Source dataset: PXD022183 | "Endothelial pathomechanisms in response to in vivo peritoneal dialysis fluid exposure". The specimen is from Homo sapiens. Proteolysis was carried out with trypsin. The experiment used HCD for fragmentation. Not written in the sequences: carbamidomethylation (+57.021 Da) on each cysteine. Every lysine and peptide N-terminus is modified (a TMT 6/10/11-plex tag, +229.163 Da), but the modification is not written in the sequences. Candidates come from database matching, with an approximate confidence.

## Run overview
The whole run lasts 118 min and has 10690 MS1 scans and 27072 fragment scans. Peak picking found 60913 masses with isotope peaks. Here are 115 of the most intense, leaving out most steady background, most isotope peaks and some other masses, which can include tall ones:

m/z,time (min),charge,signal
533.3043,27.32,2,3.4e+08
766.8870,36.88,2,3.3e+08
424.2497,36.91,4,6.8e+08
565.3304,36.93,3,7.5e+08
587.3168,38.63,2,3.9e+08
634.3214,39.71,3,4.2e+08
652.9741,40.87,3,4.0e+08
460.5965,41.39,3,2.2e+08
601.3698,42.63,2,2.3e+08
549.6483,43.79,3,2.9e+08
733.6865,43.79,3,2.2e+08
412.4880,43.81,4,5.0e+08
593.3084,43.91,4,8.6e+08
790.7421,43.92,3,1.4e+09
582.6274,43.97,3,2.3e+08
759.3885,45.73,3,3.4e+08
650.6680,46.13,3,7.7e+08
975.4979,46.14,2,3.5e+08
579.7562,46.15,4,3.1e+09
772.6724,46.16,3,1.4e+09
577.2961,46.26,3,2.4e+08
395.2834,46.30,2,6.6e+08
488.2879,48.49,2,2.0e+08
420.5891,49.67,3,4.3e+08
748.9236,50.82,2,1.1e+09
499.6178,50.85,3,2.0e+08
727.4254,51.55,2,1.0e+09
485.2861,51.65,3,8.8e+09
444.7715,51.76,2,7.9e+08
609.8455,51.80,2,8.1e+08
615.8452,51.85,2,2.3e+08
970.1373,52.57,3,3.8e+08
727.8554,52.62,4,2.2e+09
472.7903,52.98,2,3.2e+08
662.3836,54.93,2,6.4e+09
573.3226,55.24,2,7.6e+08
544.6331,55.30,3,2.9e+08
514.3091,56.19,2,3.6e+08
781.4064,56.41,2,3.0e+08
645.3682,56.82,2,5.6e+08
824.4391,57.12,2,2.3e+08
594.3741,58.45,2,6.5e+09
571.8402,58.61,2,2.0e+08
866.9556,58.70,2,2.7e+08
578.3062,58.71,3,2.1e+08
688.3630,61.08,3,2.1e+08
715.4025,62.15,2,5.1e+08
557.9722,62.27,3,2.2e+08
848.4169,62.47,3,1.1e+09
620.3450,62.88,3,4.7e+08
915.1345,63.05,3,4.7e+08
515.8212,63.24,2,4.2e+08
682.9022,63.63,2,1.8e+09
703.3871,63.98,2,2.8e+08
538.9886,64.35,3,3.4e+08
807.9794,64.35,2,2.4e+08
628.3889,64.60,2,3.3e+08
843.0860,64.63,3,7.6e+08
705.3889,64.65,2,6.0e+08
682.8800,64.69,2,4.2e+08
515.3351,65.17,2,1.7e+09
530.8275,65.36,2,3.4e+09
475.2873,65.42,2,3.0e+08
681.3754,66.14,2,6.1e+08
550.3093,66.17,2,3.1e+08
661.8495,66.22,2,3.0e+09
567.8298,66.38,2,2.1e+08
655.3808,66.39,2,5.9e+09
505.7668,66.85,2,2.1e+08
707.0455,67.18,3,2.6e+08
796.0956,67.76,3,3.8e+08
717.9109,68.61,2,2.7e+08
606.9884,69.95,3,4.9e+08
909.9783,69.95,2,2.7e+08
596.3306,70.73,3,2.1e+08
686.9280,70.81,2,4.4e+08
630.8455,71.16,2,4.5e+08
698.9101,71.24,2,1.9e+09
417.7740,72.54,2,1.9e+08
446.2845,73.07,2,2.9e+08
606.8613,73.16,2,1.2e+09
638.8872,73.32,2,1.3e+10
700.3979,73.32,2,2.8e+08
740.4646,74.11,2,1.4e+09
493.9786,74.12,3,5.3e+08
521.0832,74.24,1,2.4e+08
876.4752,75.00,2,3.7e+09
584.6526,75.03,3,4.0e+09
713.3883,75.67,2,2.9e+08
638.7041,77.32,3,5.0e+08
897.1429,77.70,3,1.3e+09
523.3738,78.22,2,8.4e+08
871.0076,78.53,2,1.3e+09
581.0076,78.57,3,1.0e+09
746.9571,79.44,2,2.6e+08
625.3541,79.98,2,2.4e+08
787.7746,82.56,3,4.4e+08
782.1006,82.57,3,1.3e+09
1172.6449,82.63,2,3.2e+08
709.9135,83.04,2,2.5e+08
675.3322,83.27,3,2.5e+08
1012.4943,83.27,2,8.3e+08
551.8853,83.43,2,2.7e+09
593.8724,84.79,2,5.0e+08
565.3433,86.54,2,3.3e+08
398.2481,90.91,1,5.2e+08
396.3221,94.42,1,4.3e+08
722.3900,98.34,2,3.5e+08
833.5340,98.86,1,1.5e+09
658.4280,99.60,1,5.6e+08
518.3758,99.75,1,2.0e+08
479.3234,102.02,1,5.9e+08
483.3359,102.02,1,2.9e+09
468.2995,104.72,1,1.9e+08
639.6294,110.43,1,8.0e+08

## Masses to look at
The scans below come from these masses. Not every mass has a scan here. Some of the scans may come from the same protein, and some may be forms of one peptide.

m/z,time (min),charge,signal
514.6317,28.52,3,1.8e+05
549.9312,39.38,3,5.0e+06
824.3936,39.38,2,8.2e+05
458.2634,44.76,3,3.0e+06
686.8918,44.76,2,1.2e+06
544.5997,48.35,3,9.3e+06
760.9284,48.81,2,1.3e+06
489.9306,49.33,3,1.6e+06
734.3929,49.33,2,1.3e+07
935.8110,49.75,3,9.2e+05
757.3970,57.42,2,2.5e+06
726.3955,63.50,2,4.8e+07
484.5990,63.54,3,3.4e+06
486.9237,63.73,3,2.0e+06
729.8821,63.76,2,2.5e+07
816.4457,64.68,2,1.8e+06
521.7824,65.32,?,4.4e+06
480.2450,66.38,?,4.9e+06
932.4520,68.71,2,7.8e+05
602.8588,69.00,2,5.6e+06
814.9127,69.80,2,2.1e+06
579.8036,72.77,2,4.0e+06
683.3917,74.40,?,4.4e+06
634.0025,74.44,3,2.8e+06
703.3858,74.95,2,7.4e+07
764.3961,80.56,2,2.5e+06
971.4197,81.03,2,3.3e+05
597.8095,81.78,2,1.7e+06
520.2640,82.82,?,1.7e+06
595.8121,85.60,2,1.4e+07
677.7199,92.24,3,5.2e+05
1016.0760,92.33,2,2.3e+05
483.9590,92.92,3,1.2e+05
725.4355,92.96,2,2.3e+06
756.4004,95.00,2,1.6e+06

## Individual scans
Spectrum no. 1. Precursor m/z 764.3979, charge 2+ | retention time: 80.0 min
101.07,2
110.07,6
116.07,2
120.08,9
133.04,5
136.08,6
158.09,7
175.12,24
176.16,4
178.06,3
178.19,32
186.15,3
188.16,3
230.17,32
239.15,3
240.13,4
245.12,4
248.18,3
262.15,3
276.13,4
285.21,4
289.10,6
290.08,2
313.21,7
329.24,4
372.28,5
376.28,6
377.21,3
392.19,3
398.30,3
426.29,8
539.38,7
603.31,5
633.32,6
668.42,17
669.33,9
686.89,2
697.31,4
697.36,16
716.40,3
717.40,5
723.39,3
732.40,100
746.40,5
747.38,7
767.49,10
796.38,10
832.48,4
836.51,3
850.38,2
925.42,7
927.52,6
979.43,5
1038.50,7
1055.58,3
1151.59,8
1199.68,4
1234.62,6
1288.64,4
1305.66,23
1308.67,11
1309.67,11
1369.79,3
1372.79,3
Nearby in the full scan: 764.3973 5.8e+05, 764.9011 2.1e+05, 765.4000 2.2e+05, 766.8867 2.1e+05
Leading candidate: M[Oxidation]LLEVCQFSR (high)
Source protein: Spectrin beta chain, erythrocytic (SPTB, P11277)
Ions assigned: 175.12: y1 | 262.15: y2 | 697.31: y5 | 796.38: y6 | 925.42: y7 | 1038.50: y8 | 1151.59: y9 | 377.21: b1 | 158.09: y1-NH3 | 245.12: y2-NH3 | 392.19: y3-NH3 | 426.29: b2-CH4SO | 539.38: b3-CH4SO | 668.42: b4-CH4SO | 767.49: b5-CH4SO | 927.52: b6-CH4SO | 1055.58: b7-CH4SO | 732.40: p-CH4SO^2 | 101.07: imm. Q | 120.08: imm. F | 133.04: imm. C(cam) | 230.17: cleaved tag

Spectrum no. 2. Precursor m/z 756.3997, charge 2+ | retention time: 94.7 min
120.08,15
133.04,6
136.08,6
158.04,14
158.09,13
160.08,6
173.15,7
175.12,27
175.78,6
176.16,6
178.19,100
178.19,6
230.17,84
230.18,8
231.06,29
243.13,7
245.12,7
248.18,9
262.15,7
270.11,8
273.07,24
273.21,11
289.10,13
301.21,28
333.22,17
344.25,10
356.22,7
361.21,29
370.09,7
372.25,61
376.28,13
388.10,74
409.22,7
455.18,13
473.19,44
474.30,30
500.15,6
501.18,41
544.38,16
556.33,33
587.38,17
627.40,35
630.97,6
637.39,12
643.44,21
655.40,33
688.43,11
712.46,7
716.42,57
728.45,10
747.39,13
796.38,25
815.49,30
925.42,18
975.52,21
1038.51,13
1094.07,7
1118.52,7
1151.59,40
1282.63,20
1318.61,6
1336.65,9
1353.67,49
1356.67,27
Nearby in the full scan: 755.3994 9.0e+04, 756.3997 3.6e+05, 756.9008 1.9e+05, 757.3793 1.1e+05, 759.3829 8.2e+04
Compared with scan 1, the neutral mass is about 16.00 Da lighter. Shared peaks include that scan's y1, y2, y6, y7, y8 and y9. Shifted by that mass: that scan's b1 to 361.21.
Leading candidate: MLLEVCQFSR (high)
Source protein: Spectrin beta chain, erythrocytic (SPTB, P11277)
Ions assigned: 175.12: y1 | 262.15: y2 | 409.22: y3 | 796.38: y6 | 925.42: y7 | 1038.51: y8 | 1151.59: y9 | 361.21: b1 | 474.30: b2 | 587.38: b3 | 716.42: b4 | 815.49: b5 | 975.52: b6 | 158.09: y1-NH3 | 245.12: y2-NH3 | 333.22: a1 | 688.43: a4 | 747.39: p-H2O^2 | 356.22: internal-LLE | 120.08: imm. F | 133.04: imm. C(cam) | 230.17: cleaved tag

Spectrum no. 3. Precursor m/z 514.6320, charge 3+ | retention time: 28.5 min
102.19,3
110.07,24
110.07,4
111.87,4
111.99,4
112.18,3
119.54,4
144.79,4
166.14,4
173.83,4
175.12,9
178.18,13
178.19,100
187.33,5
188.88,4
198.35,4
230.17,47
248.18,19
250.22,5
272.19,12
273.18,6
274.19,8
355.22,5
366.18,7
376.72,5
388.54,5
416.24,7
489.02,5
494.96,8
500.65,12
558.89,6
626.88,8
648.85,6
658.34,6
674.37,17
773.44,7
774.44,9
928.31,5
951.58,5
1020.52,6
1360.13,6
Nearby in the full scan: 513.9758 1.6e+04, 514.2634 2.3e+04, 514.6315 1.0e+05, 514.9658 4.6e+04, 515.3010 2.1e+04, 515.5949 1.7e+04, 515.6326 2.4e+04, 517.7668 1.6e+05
Leading candidate: no peptide assigned

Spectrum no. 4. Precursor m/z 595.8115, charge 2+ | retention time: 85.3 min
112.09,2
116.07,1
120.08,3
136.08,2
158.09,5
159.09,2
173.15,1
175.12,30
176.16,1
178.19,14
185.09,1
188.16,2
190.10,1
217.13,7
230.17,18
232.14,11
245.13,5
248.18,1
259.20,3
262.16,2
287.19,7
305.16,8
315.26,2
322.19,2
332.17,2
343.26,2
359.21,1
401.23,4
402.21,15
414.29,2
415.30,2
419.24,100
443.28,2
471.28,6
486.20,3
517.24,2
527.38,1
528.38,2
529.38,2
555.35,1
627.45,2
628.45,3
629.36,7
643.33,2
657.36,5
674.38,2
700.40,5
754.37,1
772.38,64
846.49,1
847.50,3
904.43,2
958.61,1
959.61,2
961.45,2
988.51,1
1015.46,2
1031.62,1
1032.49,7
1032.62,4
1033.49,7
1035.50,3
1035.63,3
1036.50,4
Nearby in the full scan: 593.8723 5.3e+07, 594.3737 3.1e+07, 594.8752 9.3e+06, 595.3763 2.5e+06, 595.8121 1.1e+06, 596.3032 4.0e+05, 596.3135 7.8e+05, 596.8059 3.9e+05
Leading candidate: GPSWDPFR (high)
Source protein: Heat shock protein beta-1 (HSPB1, P04792)
Ions assigned: 175.12: y1 | 322.19: y2 | 419.24: y3 | 904.43: y7 | 287.19: b1 | 471.28: b3 | 657.36: b4 | 772.38: b5 | 158.09: y1-NH3 | 305.16: y2-NH3 | 401.23: y3-H2O | 402.21: y3-NH3 | 517.24: y4-NH3 | 754.37: b5-H2O | 259.20: a1 | 443.28: a3 | 629.36: a4 | 185.09: internal-PS | 217.13: internal-PF-CO | 245.13: internal-PF | 486.20: internal-PSWD | 112.09: imm. R-NH3 | 120.08: imm. F | 159.09: imm. W | 230.17: cleaved tag

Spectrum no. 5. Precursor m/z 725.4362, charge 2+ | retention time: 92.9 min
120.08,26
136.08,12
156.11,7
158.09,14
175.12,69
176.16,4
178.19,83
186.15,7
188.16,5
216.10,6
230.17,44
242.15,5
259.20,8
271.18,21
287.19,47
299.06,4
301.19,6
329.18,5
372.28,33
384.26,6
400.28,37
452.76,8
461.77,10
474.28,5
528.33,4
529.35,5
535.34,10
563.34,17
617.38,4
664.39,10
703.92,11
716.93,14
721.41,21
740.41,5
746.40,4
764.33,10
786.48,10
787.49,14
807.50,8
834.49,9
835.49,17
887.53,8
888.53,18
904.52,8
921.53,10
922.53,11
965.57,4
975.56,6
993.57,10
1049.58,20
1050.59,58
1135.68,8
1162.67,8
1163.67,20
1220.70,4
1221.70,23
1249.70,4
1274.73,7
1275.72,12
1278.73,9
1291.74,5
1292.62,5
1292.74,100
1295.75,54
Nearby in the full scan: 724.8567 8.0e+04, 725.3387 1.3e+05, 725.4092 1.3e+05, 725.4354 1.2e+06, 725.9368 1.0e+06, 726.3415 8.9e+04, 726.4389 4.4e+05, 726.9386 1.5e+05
Leading candidate: GIYTGLSAGLLR (high)
Source protein: Mitochondrial 2-oxoglutarate/malate carrier protein (SLC25A11, Q02978)
Ions assigned: 175.12: y1 | 529.35: y5 | 786.48: y8 | 887.53: y9 | 1050.59: y10 | 1163.67: y11 | 287.19: b1 | 400.28: b2 | 563.34: b3 | 664.39: b4 | 721.41: b5 | 834.49: b6 | 921.53: b7 | 1049.58: b9 | 1162.67: b10 | 158.09: y1-NH3 | 271.18: y2-NH3 | 384.26: y3-NH3 | 259.20: a1 | 372.28: a2 | 535.34: a3 | 216.10: internal-SAG | 242.15: internal-AGL | 329.18: internal-GLSA | 136.08: imm. Y | 230.17: cleaved tag

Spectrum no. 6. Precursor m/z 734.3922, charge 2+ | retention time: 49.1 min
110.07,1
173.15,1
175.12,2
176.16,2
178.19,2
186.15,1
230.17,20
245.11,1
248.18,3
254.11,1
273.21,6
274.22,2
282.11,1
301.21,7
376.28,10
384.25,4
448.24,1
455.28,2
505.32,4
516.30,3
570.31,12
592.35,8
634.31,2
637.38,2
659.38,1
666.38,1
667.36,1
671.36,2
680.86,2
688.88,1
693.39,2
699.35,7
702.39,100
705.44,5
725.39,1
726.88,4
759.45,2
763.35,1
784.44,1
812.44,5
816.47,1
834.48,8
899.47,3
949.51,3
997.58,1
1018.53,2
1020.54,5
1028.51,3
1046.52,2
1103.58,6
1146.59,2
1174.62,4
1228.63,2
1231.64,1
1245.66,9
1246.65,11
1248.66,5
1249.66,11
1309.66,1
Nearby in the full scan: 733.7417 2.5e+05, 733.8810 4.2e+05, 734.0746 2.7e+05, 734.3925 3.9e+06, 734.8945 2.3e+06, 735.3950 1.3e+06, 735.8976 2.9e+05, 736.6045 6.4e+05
Leading candidate: AM[Oxidation]ADELSEK (high)
Source protein: Caveolin-1 (CAV1, Q03135)
Ions assigned: 376.28: y1 | 505.32: y2 | 592.35: y3 | 705.44: y4 | 834.48: y5 | 949.51: y6 | 1020.54: y7 | 301.21: b1 | 448.24: b2 | 634.31: b4 | 763.35: b5 | 816.47: y5-H2O | 1103.58: y8-CH4SO | 384.25: b2-CH4SO | 455.28: b3-CH4SO | 570.31: b4-CH4SO | 699.35: b5-CH4SO | 812.44: b6-CH4SO | 899.47: b7-CH4SO | 1028.51: b8-CH4SO | 273.21: a1 | 702.39: p-CH4SO^2 | 725.39: p-H2O^2 | 230.17: cleaved tag

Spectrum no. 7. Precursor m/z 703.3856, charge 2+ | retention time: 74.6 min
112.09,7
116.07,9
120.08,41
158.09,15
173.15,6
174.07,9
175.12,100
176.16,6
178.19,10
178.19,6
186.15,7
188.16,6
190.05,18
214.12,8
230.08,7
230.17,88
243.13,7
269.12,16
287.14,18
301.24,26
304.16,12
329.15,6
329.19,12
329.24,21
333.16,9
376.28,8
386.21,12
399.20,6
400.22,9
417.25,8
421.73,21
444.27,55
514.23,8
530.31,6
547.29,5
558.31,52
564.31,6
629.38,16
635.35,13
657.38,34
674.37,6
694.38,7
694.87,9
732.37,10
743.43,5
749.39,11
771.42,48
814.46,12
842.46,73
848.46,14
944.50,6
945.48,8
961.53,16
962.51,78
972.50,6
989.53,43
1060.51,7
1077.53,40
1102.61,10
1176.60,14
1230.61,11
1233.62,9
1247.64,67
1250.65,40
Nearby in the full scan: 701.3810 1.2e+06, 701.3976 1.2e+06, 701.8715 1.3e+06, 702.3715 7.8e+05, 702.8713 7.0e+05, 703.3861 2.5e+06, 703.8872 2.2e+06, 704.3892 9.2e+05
Leading candidate: VDNVNAFIER (high)
Source protein: Spectrin beta chain, erythrocytic (SPTB, P11277)
Ions assigned: 175.12: y1 | 304.16: y2 | 417.25: y3 | 564.31: y4 | 635.35: y5 | 749.39: y6 | 848.46: y7 | 962.51: y8 | 1077.53: y9 | 329.24: b1 | 444.27: b2 | 558.31: b3 | 657.38: b4 | 771.42: b5 | 842.46: b6 | 989.53: b7 | 1102.61: b8 | 158.09: y1-NH3 | 287.14: y2-NH3 | 400.22: y3-NH3 | 547.29: y4-NH3 | 732.37: y6-NH3 | 944.50: y8-H2O | 945.48: y8-NH3 | 1060.51: y9-NH3 | 972.50: b7-NH3 | 301.24: a1 | 530.31: a3 | 629.38: a4 | 743.43: a5 | 814.46: a6 | 961.53: a7 | 694.38: p-H2O^2 | 694.87: p-NH3^2 | 214.12: internal-NV | 230.08: internal-DN | 243.13: internal-IE | 329.15: internal-DNV | 333.16: internal-NAF | 399.20: internal-NVNA | 112.09: imm. R-NH3 | 120.08: imm. F | 230.17: cleaved tag

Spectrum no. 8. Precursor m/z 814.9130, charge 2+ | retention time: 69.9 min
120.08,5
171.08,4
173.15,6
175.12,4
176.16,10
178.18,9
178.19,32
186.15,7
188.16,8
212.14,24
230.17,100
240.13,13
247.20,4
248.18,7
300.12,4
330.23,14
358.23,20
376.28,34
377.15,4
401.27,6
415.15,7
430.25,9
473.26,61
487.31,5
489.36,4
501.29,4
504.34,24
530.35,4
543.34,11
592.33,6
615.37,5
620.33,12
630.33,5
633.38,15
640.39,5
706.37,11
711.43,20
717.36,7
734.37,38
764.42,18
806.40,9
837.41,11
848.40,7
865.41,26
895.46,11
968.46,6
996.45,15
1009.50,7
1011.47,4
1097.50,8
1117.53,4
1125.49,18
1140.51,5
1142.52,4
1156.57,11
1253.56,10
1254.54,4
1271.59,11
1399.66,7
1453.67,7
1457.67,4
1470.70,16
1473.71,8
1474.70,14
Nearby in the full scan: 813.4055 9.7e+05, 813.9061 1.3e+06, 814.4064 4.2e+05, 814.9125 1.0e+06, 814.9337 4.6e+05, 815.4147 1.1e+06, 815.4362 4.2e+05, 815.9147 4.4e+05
Leading candidate: QDFNMMEQK (high)
Source protein: Alpha-adducin (ADD1, P35611)
Ions assigned: 376.28: y1 | 504.34: y2 | 633.38: y3 | 764.42: y4 | 895.46: y5 | 1009.50: y6 | 1156.57: y7 | 1271.59: y8 | 358.23: b1 | 473.26: b2 | 620.33: b3 | 734.37: b4 | 865.41: b5 | 996.45: b6 | 1125.49: b7 | 1253.56: b8 | 487.31: y2-NH3 | 615.37: y3-H2O | 330.23: a1 | 592.33: a3 | 706.37: a4 | 837.41: a5 | 968.46: a6 | 1097.50: a7 | 806.40: p-NH3^2 | 377.15: internal-DFN | 120.08: imm. F | 230.17: cleaved tag

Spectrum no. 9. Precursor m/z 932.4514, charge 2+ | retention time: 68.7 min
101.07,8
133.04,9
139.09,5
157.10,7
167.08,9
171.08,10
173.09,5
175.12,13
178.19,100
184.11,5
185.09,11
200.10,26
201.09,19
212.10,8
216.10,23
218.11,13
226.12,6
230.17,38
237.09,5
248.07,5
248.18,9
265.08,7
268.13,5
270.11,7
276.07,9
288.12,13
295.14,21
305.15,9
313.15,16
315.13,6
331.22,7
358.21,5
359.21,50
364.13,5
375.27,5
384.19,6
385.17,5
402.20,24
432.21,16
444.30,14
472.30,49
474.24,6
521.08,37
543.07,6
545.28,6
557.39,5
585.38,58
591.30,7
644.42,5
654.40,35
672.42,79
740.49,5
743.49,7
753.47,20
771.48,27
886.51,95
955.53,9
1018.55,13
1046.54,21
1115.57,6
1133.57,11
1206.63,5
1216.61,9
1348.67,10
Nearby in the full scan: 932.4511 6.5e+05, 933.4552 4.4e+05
Leading candidate: EILSVDCSTNNPSQA (high)
Source protein: Clusterin (CLU, P10909)
Ions assigned: 218.11: y2 | 305.15: y3 | 402.20: y4 | 359.21: b1 | 472.30: b2 | 585.38: b3 | 672.42: b4 | 771.48: b5 | 886.51: b6 | 1046.54: b7 | 1133.57: b8 | 1348.67: b10 | 200.10: y2-H2O | 201.09: y2-NH3 | 288.12: y3-NH3 | 384.19: y4-H2O | 385.17: y4-NH3 | 654.40: b4-H2O | 753.47: b5-H2O | 1115.57: b8-H2O | 1216.61: b9-H2O | 331.22: a1 | 444.30: a2 | 557.39: a3 | 644.42: a4 | 743.49: a5 | 1018.55: a7 | 157.10: internal-PS-CO | 167.08: internal-PS-H2O | 184.11: internal-NP-CO | 185.09: internal-PS | 212.10: internal-NP | 216.10: internal-TN | 248.07: internal-CS | 276.07: internal-DC | 295.14: internal-PSQ-H2O | 313.15: internal-PSQ | 101.07: imm. Q | 133.04: imm. C(cam) | 230.17: cleaved tag

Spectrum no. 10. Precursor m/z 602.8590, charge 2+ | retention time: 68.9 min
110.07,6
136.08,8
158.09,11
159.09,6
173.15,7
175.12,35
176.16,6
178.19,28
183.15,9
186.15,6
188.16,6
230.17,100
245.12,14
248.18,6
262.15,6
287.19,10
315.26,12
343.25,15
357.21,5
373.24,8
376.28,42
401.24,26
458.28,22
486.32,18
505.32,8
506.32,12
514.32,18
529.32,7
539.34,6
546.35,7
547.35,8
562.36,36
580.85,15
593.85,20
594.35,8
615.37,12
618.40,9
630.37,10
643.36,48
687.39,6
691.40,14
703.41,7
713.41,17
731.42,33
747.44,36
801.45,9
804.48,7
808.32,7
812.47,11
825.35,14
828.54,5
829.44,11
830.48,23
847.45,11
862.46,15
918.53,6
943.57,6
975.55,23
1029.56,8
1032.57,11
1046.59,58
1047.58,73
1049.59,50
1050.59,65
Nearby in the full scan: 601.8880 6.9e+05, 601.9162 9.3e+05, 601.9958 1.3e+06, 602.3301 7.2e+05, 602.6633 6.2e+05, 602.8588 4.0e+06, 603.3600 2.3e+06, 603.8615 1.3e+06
Leading candidate: LDATTVLSR (high)
Source protein: ATP synthase F(1) complex subunit beta, mitochondrial (ATP5F1B, P06576)
Ions assigned: 175.12: y1 | 262.15: y2 | 747.44: y7 | 862.46: y8 | 343.25: b1 | 458.28: b2 | 529.32: b3 | 630.37: b4 | 731.42: b5 | 830.48: b6 | 943.57: b7 | 158.09: y1-NH3 | 245.12: y2-NH3 | 713.41: b5-H2O | 812.47: b6-H2O | 315.26: a1 | 703.41: a5 | 593.85: p-H2O^2 | 594.35: p-NH3^2 | 230.17: cleaved tag

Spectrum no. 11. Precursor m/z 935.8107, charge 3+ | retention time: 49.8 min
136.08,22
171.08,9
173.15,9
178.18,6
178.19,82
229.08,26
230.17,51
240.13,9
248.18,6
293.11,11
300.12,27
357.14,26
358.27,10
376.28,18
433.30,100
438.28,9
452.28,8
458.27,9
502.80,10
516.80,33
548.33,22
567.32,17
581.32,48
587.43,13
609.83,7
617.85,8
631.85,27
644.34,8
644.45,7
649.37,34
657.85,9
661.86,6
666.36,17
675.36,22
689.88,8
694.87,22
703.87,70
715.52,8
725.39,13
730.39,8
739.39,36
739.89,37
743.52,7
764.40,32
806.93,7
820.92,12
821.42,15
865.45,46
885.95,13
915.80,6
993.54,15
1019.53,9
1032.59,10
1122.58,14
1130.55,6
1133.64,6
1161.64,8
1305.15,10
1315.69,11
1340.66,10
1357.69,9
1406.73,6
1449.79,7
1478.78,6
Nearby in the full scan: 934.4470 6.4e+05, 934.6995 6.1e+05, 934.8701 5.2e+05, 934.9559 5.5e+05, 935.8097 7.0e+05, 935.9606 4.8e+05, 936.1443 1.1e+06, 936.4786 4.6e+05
Leading candidate: not identified

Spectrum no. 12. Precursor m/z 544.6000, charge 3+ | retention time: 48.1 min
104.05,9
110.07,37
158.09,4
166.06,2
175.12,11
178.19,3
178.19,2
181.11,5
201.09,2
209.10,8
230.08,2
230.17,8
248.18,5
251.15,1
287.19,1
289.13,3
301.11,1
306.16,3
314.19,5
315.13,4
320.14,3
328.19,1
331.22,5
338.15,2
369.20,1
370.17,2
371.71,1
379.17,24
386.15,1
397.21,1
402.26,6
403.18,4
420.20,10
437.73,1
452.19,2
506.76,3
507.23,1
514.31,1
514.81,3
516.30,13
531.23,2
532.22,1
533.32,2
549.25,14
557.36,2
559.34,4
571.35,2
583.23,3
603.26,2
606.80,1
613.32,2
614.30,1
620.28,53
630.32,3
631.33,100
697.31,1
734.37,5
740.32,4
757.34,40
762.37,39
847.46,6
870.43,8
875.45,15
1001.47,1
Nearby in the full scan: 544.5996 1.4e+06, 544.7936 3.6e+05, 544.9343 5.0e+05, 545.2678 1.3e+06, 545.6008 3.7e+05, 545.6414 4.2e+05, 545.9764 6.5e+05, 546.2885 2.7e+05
Leading candidate: TANDMIHAENMR (high)
Source protein: Moesin (MSN, P26038)
Ions assigned: 175.12: y1 | 306.16: y2 | 420.20: y3 | 549.25: y4 | 620.28: y5 | 757.34: y6 | 379.17: y6^2 | 870.43: y7 | 1001.47: y8 | 331.22: b1 | 402.26: b2 | 516.30: b3 | 631.33: b4 | 762.37: b5 | 875.45: b6 | 506.76: b7^2 | 606.80: b9^2 | 158.09: y1-NH3 | 289.13: y2-NH3 | 403.18: y3-NH3 | 531.23: y4-H2O | 532.22: y4-NH3 | 603.26: y5-NH3 | 740.32: y6-NH3 | 370.17: y6-H2O^2 | 613.32: b4-H2O | 614.30: b4-NH3 | 734.37: a5 | 847.46: a6 | 181.11: internal-HA-CO | 201.09: internal-AE | 209.10: internal-HA | 230.08: internal-ND | 251.15: internal-IH | 301.11: internal-AND | 315.13: internal-AEN | 320.14: internal-HAE-H2O | 338.15: internal-HAE | 452.19: internal-HAEN | 104.05: imm. M | 110.07: imm. H | 230.17: cleaved tag

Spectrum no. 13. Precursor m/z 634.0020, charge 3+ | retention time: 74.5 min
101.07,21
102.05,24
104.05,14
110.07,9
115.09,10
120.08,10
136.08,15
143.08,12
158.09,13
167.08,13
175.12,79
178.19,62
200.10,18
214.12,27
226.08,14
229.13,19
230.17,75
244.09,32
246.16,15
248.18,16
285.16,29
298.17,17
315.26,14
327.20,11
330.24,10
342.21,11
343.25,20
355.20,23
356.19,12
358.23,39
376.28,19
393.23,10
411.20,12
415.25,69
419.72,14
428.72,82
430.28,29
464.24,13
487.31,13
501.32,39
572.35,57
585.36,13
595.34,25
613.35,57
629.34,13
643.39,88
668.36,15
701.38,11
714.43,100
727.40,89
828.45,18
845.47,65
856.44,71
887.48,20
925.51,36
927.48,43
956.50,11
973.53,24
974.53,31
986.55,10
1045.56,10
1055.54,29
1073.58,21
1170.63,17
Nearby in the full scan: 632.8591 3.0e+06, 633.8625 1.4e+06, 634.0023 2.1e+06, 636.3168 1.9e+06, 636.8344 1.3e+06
Leading candidate: QGPTNEAQMAAAAALAR (high)
Source protein: UBX domain-containing protein 6 (UBXN6, Q9BZV1)
Ions assigned: 175.12: y1 | 246.16: y2 | 430.28: y4 | 501.32: y5 | 572.35: y6 | 643.39: y7 | 714.43: y8 | 845.47: y9 | 973.53: y10 | 358.23: b1 | 415.25: b2 | 613.35: b4 | 727.40: b5 | 856.44: b6 | 927.48: b7 | 1055.54: b8 | 158.09: y1-NH3 | 229.13: y2-NH3 | 342.21: y3-NH3 | 828.45: y9-NH3 | 956.50: y10-NH3 | 595.34: b4-H2O | 330.24: a1 | 585.36: a4 | 115.09: internal-AA-CO | 143.08: internal-AA | 200.10: internal-AQ | 214.12: internal-AAA | 226.08: internal-NE-H2O | 244.09: internal-NE | 285.16: internal-AAAA | 327.20: internal-AAAL | 101.07: imm. Q | 102.05: imm. E | 104.05: imm. M | 230.17: cleaved tag

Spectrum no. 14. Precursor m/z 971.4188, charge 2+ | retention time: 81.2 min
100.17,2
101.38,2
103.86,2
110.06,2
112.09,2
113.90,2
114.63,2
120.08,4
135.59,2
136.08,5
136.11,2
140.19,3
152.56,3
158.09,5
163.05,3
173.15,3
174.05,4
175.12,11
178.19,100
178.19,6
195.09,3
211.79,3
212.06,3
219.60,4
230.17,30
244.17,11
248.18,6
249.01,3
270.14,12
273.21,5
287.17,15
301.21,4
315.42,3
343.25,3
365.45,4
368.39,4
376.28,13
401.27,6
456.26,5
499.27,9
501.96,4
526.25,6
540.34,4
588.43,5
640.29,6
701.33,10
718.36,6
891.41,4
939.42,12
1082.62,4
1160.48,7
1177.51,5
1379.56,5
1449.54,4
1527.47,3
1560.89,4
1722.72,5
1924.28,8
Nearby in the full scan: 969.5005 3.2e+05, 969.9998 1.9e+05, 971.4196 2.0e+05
Leading candidate: no reliable match

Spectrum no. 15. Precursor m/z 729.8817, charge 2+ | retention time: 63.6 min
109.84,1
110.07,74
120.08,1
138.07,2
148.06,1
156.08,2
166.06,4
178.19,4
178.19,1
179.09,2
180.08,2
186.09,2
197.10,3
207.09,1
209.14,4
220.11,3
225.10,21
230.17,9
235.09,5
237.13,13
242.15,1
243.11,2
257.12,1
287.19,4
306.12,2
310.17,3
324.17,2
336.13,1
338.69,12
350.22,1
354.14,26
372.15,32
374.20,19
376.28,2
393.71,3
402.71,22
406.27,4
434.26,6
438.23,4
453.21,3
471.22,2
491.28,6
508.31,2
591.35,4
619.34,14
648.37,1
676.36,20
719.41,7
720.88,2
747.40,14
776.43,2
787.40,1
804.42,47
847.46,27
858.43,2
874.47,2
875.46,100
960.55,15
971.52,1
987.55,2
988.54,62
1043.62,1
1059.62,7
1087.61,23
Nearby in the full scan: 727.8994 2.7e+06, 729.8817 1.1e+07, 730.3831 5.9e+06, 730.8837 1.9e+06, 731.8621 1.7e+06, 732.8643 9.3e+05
Leading candidate: GFGQGAGALVHSE (high)
Source protein: Cysteine and glycine-rich protein 1 (CSRP1, P21291)
Ions assigned: 148.06: y1 | 235.09: y2 | 372.15: y3 | 471.22: y4 | 287.19: b1 | 434.26: b2 | 491.28: b3 | 619.34: b4 | 676.36: b5 | 747.40: b6 | 804.42: b7 | 875.46: b8 | 988.54: b9 | 1087.61: b10 | 354.14: y3-H2O | 453.21: y4-H2O | 787.40: b7-NH3 | 858.43: b8-NH3 | 971.52: b9-NH3 | 406.27: a2 | 591.35: a4 | 648.37: a5 | 719.41: a6 | 776.43: a7 | 847.46: a8 | 960.55: a9 | 1059.62: a10 | 720.88: p-H2O^2 | 186.09: internal-GQ | 197.10: internal-HS-CO | 207.09: internal-HS-H2O | 209.14: internal-VH-CO | 225.10: internal-HS | 237.13: internal-VH | 242.15: internal-GAL | 243.11: internal-GQG | 257.12: internal-QGA | 324.17: internal-VHS | 350.22: internal-LVH | 110.07: imm. H | 120.08: imm. F | 230.17: cleaved tag

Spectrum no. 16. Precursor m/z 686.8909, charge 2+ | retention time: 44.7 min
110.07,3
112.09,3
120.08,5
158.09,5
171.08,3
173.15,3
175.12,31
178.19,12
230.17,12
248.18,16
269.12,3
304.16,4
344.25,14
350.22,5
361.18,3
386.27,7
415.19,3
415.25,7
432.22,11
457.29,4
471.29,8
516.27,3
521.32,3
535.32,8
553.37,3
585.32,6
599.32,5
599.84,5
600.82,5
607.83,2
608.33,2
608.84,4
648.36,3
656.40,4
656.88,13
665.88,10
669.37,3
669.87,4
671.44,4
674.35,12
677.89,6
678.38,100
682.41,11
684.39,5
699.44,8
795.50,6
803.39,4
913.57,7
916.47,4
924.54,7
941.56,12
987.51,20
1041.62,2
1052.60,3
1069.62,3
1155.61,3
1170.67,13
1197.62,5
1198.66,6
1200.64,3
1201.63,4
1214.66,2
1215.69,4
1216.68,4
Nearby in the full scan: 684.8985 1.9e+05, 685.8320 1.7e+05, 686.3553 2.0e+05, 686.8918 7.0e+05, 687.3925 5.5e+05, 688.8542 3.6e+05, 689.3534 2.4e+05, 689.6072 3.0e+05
Leading candidate: RALELEQER (high)
Source protein: Moesin (MSN, P26038)
Ions assigned: 175.12: y1 | 304.16: y2 | 432.22: y3 | 674.35: y5 | 803.39: y6 | 916.47: y7 | 987.51: y8 | 386.27: b1 | 699.44: b4 | 350.22: b4^2 | 941.56: b6 | 471.29: b6^2 | 1069.62: b7 | 535.32: b7^2 | 1198.66: b8 | 599.84: b8^2 | 158.09: y1-NH3 | 415.19: y3-NH3 | 553.37: b3-NH3 | 682.41: b4-NH3 | 795.50: b5-NH3 | 924.54: b6-NH3 | 1052.60: b7-NH3 | 671.44: a4 | 913.57: a6 | 1041.62: a7 | 1170.67: a8 | 677.89: p-H2O^2 | 678.38: p-NH3^2 | 112.09: imm. R-NH3 | 230.17: cleaved tag

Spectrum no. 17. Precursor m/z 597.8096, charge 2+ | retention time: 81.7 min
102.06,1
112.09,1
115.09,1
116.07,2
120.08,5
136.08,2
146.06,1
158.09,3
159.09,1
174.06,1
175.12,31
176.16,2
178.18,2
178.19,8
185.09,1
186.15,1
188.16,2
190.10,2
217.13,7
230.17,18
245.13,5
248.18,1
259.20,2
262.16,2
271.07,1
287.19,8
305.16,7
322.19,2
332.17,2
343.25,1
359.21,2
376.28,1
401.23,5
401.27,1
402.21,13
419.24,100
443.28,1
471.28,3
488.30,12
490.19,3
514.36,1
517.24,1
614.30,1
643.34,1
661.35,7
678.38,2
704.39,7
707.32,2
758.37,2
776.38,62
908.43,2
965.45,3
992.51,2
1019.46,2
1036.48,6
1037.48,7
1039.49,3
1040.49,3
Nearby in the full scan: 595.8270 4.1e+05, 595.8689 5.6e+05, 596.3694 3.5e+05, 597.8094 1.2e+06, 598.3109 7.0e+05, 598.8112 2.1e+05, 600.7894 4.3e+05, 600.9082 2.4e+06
Against scan 4, this peptide measures about 4.00 Da heavier. Recurring here: that scan's b1, b3, y1, y2 and y3. Shifted by that mass: that scan's b4 to 661.35, b5 to 776.38, y7 to 908.43.
Leading candidate: GPSW[Trp->Kynurenin]DPFR (fairly high)
Source protein: Heat shock protein beta-1 (HSPB1, P04792)
Ions assigned: 175.12: y1 | 322.19: y2 | 419.24: y3 | 908.43: y7 | 287.19: b1 | 471.28: b3 | 661.35: b4 | 776.38: b5 | 158.09: y1-NH3 | 305.16: y2-NH3 | 401.23: y3-H2O | 402.21: y3-NH3 | 517.24: y4-NH3 | 707.32: y5-NH3 | 643.34: b4-H2O | 758.37: b5-H2O | 259.20: a1 | 443.28: a3 | 185.09: internal-PS | 217.13: internal-PF-CO | 245.13: internal-PF | 490.19: internal-PSW[Trp->Kynurenin]D | 112.09: imm. R-NH3 | 120.08: imm. F | 159.09: imm. W | 230.17: cleaved tag

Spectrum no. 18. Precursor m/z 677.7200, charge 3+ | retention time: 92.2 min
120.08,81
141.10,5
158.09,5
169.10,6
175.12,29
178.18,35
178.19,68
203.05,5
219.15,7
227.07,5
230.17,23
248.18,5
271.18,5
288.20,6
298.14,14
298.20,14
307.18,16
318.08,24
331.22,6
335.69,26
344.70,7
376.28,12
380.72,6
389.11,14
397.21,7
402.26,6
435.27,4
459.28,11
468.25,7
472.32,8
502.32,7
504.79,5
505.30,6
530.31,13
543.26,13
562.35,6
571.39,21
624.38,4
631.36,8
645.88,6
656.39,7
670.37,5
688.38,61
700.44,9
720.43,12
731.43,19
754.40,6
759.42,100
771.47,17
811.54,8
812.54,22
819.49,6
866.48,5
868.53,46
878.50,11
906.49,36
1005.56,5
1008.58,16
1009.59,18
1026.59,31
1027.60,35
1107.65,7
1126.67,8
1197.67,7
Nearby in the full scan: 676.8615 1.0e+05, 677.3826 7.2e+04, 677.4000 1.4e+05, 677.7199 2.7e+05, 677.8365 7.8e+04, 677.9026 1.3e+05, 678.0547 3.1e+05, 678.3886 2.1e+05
Leading candidate: TAGATGAFVGTPAEVALIR (high)
Source protein: Mitochondrial 2-oxoglutarate/malate carrier protein (SLC25A11, Q02978)
Ions assigned: 175.12: y1 | 288.20: y2 | 472.32: y4 | 571.39: y5 | 700.44: y6 | 771.47: y7 | 868.53: y8 | 1026.59: y10 | 331.22: b1 | 402.26: b2 | 459.28: b3 | 530.31: b4 | 631.36: b5 | 688.38: b6 | 759.42: b7 | 906.49: b8 | 1005.56: b9 | 158.09: y1-NH3 | 271.18: y2-NH3 | 1008.58: y10-H2O | 504.79: y10-H2O^2 | 1107.65: y11-H2O | 670.37: b6-H2O | 502.32: a4 | 731.43: a7 | 878.50: a8 | 141.10: internal-PA-CO | 169.10: internal-PA | 298.14: internal-PAE | 397.21: internal-PAEV | 468.25: internal-PAEVA | 120.08: imm. F | 230.17: cleaved tag | 505.30: y10-H2O^2 13C | 1009.59: y10-H2O 13C | 1027.60: y10 13C

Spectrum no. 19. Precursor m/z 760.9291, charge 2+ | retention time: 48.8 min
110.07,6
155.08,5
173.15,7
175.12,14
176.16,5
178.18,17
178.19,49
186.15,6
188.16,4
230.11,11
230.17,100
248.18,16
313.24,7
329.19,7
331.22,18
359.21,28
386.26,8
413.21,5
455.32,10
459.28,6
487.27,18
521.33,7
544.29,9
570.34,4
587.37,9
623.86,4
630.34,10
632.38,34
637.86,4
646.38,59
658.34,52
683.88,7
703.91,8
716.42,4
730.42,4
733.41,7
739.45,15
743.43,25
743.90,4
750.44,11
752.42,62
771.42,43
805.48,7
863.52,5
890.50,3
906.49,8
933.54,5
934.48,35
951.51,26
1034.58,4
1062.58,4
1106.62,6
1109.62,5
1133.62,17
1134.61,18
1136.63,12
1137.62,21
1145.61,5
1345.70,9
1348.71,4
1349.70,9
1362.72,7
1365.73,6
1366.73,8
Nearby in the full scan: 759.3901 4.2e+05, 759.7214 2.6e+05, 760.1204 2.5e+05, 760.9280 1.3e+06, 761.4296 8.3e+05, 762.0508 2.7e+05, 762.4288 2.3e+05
Leading candidate: EQGNIYKPN (high)
Source protein: Caveolin-1 (CAV1, Q03135)
Ions assigned: 230.11: y2 | 587.37: y3 | 750.44: y4 | 863.52: y5 | 1034.58: y7 | 359.21: b1 | 487.27: b2 | 544.29: b3 | 658.34: b4 | 771.42: b5 | 934.48: b6 | 646.38: b7^2 | 570.34: y3-NH3 | 733.41: y4-NH3 | 1145.61: y8-NH3 | 637.86: b7-NH3^2 | 331.22: a1 | 459.28: a2 | 630.34: a4 | 743.43: a5 | 906.49: a6 | 752.42: p-NH3^2 | 413.21: internal-QGNI | 455.32: internal-KP | 521.33: internal-YK | 230.17: cleaved tag

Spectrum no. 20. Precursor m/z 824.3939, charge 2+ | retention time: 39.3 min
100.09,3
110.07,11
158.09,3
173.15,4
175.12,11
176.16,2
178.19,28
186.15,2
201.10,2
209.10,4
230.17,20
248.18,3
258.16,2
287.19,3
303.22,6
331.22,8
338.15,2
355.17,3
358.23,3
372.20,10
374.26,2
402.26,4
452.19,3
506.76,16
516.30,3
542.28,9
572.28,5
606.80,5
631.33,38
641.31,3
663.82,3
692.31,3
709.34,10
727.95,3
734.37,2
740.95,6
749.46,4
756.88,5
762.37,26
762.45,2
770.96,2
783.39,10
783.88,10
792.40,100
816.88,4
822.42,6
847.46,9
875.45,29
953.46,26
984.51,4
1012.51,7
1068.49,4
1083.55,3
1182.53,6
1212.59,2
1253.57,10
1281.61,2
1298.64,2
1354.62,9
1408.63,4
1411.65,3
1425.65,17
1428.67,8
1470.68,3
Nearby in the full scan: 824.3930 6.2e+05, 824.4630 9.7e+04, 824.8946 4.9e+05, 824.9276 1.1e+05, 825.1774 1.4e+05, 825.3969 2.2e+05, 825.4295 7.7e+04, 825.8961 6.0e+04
Compared with scan 12, the neutral mass is about 16.00 Da heavier. Shared peaks include scan 12's b2, b3, b4, b5, b6, b7^2, b9^2 and y1.
Leading candidate: TANDMIHAENM[Oxidation]R (high)
Source protein: Moesin (MSN, P26038)
Ions assigned: 175.12: y1 | 331.22: b1 | 402.26: b2 | 516.30: b3 | 631.33: b4 | 762.37: b5 | 875.45: b6 | 1012.51: b7 | 506.76: b7^2 | 1083.55: b8 | 542.28: b8^2 | 1212.59: b9 | 606.80: b9^2 | 663.82: b10^2 | 158.09: y1-NH3 | 258.16: y2-CH4SO | 372.20: y3-CH4SO | 572.28: y5-CH4SO | 709.34: y6-CH4SO | 822.42: y7-CH4SO | 953.46: y8-CH4SO | 1068.49: y9-CH4SO | 1182.53: y10-CH4SO | 1253.57: y11-CH4SO | 303.22: a1 | 374.26: a2 | 734.37: a5 | 847.46: a6 | 984.51: a7 | 792.40: p-CH4SO^2 | 338.15: internal-HAE | 452.19: internal-HAEN | 110.07: imm. H | 230.17: cleaved tag

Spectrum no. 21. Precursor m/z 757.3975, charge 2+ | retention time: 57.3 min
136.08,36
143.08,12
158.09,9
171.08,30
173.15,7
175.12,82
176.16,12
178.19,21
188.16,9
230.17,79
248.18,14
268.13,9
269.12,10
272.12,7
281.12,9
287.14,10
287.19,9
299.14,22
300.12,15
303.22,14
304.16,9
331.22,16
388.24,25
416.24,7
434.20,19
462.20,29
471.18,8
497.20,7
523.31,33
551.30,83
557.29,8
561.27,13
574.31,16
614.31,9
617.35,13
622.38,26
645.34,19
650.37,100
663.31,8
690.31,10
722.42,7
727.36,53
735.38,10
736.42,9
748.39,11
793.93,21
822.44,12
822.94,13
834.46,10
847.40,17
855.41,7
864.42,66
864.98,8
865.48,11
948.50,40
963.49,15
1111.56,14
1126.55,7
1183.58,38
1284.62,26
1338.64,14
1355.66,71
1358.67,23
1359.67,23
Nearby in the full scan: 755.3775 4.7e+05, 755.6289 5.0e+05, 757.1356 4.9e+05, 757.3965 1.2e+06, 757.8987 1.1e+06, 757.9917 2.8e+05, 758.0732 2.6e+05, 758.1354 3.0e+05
Leading candidate: TGYVPSNYVER (high)
Source protein: Cytoplasmic protein NCK2 (NCK2, O43639)
Ions assigned: 175.12: y1 | 304.16: y2 | 864.42: y7 | 963.49: y8 | 1126.55: y9 | 1183.58: y10 | 331.22: b1 | 388.24: b2 | 551.30: b3 | 650.37: b4 | 834.46: b6 | 948.50: b7 | 1111.56: b8 | 158.09: y1-NH3 | 287.14: y2-NH3 | 663.31: y5-NH3 | 847.40: y7-NH3 | 303.22: a1 | 523.31: a3 | 622.38: a4 | 748.39: p-H2O^2 | 281.12: internal-PSN-H2O | 299.14: internal-PSN | 462.20: internal-PSNY | 561.27: internal-PSNYV | 690.31: internal-PSNYVE | 136.08: imm. Y | 230.17: cleaved tag

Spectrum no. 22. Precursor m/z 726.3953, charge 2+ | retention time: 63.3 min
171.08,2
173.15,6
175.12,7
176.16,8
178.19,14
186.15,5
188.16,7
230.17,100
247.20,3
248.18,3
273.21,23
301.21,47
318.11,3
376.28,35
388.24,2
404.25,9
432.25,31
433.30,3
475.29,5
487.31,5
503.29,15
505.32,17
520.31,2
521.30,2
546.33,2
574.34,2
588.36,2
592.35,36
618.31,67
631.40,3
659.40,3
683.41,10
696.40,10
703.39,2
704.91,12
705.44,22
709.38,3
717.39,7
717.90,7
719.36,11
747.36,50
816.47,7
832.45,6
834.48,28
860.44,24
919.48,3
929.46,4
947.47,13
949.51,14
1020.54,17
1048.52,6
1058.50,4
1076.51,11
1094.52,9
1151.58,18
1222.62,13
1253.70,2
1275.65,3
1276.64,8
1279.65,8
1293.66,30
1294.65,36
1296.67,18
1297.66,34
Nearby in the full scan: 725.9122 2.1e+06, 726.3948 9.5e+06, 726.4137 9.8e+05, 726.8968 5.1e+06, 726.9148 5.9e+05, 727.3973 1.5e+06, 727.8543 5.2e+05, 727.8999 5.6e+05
Against scan 6, the neutral mass is about 15.99 Da lighter. Shared peaks include that scan's b1, y1, y2, y3, y4, y5, y6 and y7. Shifted by that mass: scan 6's b2 to 432.25, b4 to 618.31, b5 to 747.36.
Leading candidate: AMADELSEK (high)
Source protein: Caveolin-1 (CAV1, Q03135)
Ions assigned: 376.28: y1 | 505.32: y2 | 592.35: y3 | 705.44: y4 | 834.48: y5 | 949.51: y6 | 1020.54: y7 | 1151.58: y8 | 301.21: b1 | 432.25: b2 | 503.29: b3 | 618.31: b4 | 747.36: b5 | 860.44: b6 | 947.47: b7 | 1076.51: b8 | 487.31: y2-H2O | 574.34: y3-H2O | 816.47: y5-H2O | 929.46: b7-H2O | 1058.50: b8-H2O | 273.21: a1 | 404.25: a2 | 475.29: a3 | 719.36: a5 | 832.45: a6 | 919.48: a7 | 1048.52: a8 | 717.39: p-H2O^2 | 318.11: internal-MAD | 230.17: cleaved tag

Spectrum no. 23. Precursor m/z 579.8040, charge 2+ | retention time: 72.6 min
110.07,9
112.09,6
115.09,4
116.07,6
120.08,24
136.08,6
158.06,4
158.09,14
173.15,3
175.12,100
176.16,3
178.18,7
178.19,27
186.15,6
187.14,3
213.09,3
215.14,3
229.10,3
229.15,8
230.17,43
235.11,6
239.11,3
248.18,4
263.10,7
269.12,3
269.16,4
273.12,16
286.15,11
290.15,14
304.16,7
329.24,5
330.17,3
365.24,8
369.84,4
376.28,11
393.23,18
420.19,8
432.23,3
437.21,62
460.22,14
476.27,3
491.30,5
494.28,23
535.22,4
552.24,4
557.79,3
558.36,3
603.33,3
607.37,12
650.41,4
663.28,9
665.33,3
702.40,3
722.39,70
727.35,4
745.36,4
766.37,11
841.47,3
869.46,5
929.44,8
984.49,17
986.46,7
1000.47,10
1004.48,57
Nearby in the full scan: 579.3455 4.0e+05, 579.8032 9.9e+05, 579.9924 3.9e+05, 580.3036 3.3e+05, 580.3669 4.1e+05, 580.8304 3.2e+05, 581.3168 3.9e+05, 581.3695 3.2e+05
Leading candidate: YTLDFDR (high)
Source protein: Aggrecan core protein (ACAN, P16112)
Ions assigned: 175.12: y1 | 290.15: y2 | 437.21: y3 | 552.24: y4 | 665.33: y5 | 766.37: y6 | 393.23: b1 | 494.28: b2 | 607.37: b3 | 722.39: b4 | 869.46: b5 | 984.49: b6 | 158.09: y1-NH3 | 273.12: y2-NH3 | 420.19: y3-NH3 | 535.22: y4-NH3 | 476.27: b2-H2O | 365.24: a1 | 841.47: a5 | 187.14: internal-TL-CO | 215.14: internal-TL | 235.11: internal-DF-CO | 263.10: internal-DF | 330.17: internal-TLD | 112.09: imm. R-NH3 | 120.08: imm. F | 136.08: imm. Y | 230.17: cleaved tag

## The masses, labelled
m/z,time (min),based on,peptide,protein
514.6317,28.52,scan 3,not assigned,-
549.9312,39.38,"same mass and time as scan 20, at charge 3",TANDMIHAENM[Oxidation]R,MSN
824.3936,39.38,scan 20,TANDMIHAENM[Oxidation]R,MSN
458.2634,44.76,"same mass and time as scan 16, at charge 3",RALELEQER,MSN
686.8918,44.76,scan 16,RALELEQER,MSN
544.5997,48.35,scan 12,TANDMIHAENMR,MSN
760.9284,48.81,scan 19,EQGNIYKPN,CAV1
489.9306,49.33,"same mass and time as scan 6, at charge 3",AM[Oxidation]ADELSEK,CAV1
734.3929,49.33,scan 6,AM[Oxidation]ADELSEK,CAV1
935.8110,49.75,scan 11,not assigned,-
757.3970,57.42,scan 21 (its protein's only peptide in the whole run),TGYVPSNYVER,NCK2 (rests on one peptide)
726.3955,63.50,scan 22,AMADELSEK,CAV1
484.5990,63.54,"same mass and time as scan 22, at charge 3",AMADELSEK,CAV1
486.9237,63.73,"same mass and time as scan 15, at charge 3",GFGQGAGALVHSE,CSRP1
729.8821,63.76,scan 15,GFGQGAGALVHSE,CSRP1
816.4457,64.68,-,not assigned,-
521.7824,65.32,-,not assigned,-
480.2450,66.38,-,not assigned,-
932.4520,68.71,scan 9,EILSVDCSTNNPSQA,CLU
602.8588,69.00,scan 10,LDATTVLSR,ATP5F1B
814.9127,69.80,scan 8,QDFNMMEQK,ADD1
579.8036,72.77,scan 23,YTLDFDR,ACAN
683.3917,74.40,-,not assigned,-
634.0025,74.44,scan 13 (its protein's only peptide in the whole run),QGPTNEAQMAAAAALAR,UBXN6 (rests on one peptide)
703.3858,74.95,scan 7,VDNVNAFIER,SPTB
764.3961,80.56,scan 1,M[Oxidation]LLEVCQFSR,SPTB
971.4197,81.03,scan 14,not assigned,-
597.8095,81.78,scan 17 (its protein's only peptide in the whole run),GPSW[Trp->Kynurenin]DPFR,HSPB1 (rests on one peptide)
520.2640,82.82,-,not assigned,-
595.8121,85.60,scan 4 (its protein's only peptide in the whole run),GPSWDPFR,HSPB1 (rests on one peptide)
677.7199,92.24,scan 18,TAGATGAFVGTPAEVALIR,SLC25A11
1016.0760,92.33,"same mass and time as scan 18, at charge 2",TAGATGAFVGTPAEVALIR,SLC25A11
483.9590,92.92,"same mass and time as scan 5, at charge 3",GIYTGLSAGLLR,SLC25A11
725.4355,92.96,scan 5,GIYTGLSAGLLR,SLC25A11
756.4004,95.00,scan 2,MLLEVCQFSR,SPTB

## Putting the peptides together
- Scans 1, 2 and 7: 2 peptides of Spectrin beta chain, erythrocytic (SPTB, P11277). These scans cover residues 1747-1756 and 2007-2016 of its 2137 residues.
- Scans 5 and 18: 2 peptides of Mitochondrial 2-oxoglutarate/malate carrier protein (SLC25A11, Q02978). These scans cover residues 79-90 and 128-146 of its 314 residues.
- Scans 6, 19 and 22: 2 peptides of Caveolin-1 (CAV1, Q03135). These scans cover residues 20-28 and 31-39 of its 178 residues.
- Scans 12, 16 and 20: 2 peptides of Moesin (MSN, P26038). These scans cover residues 371-379 and 539-550 of its 577 residues.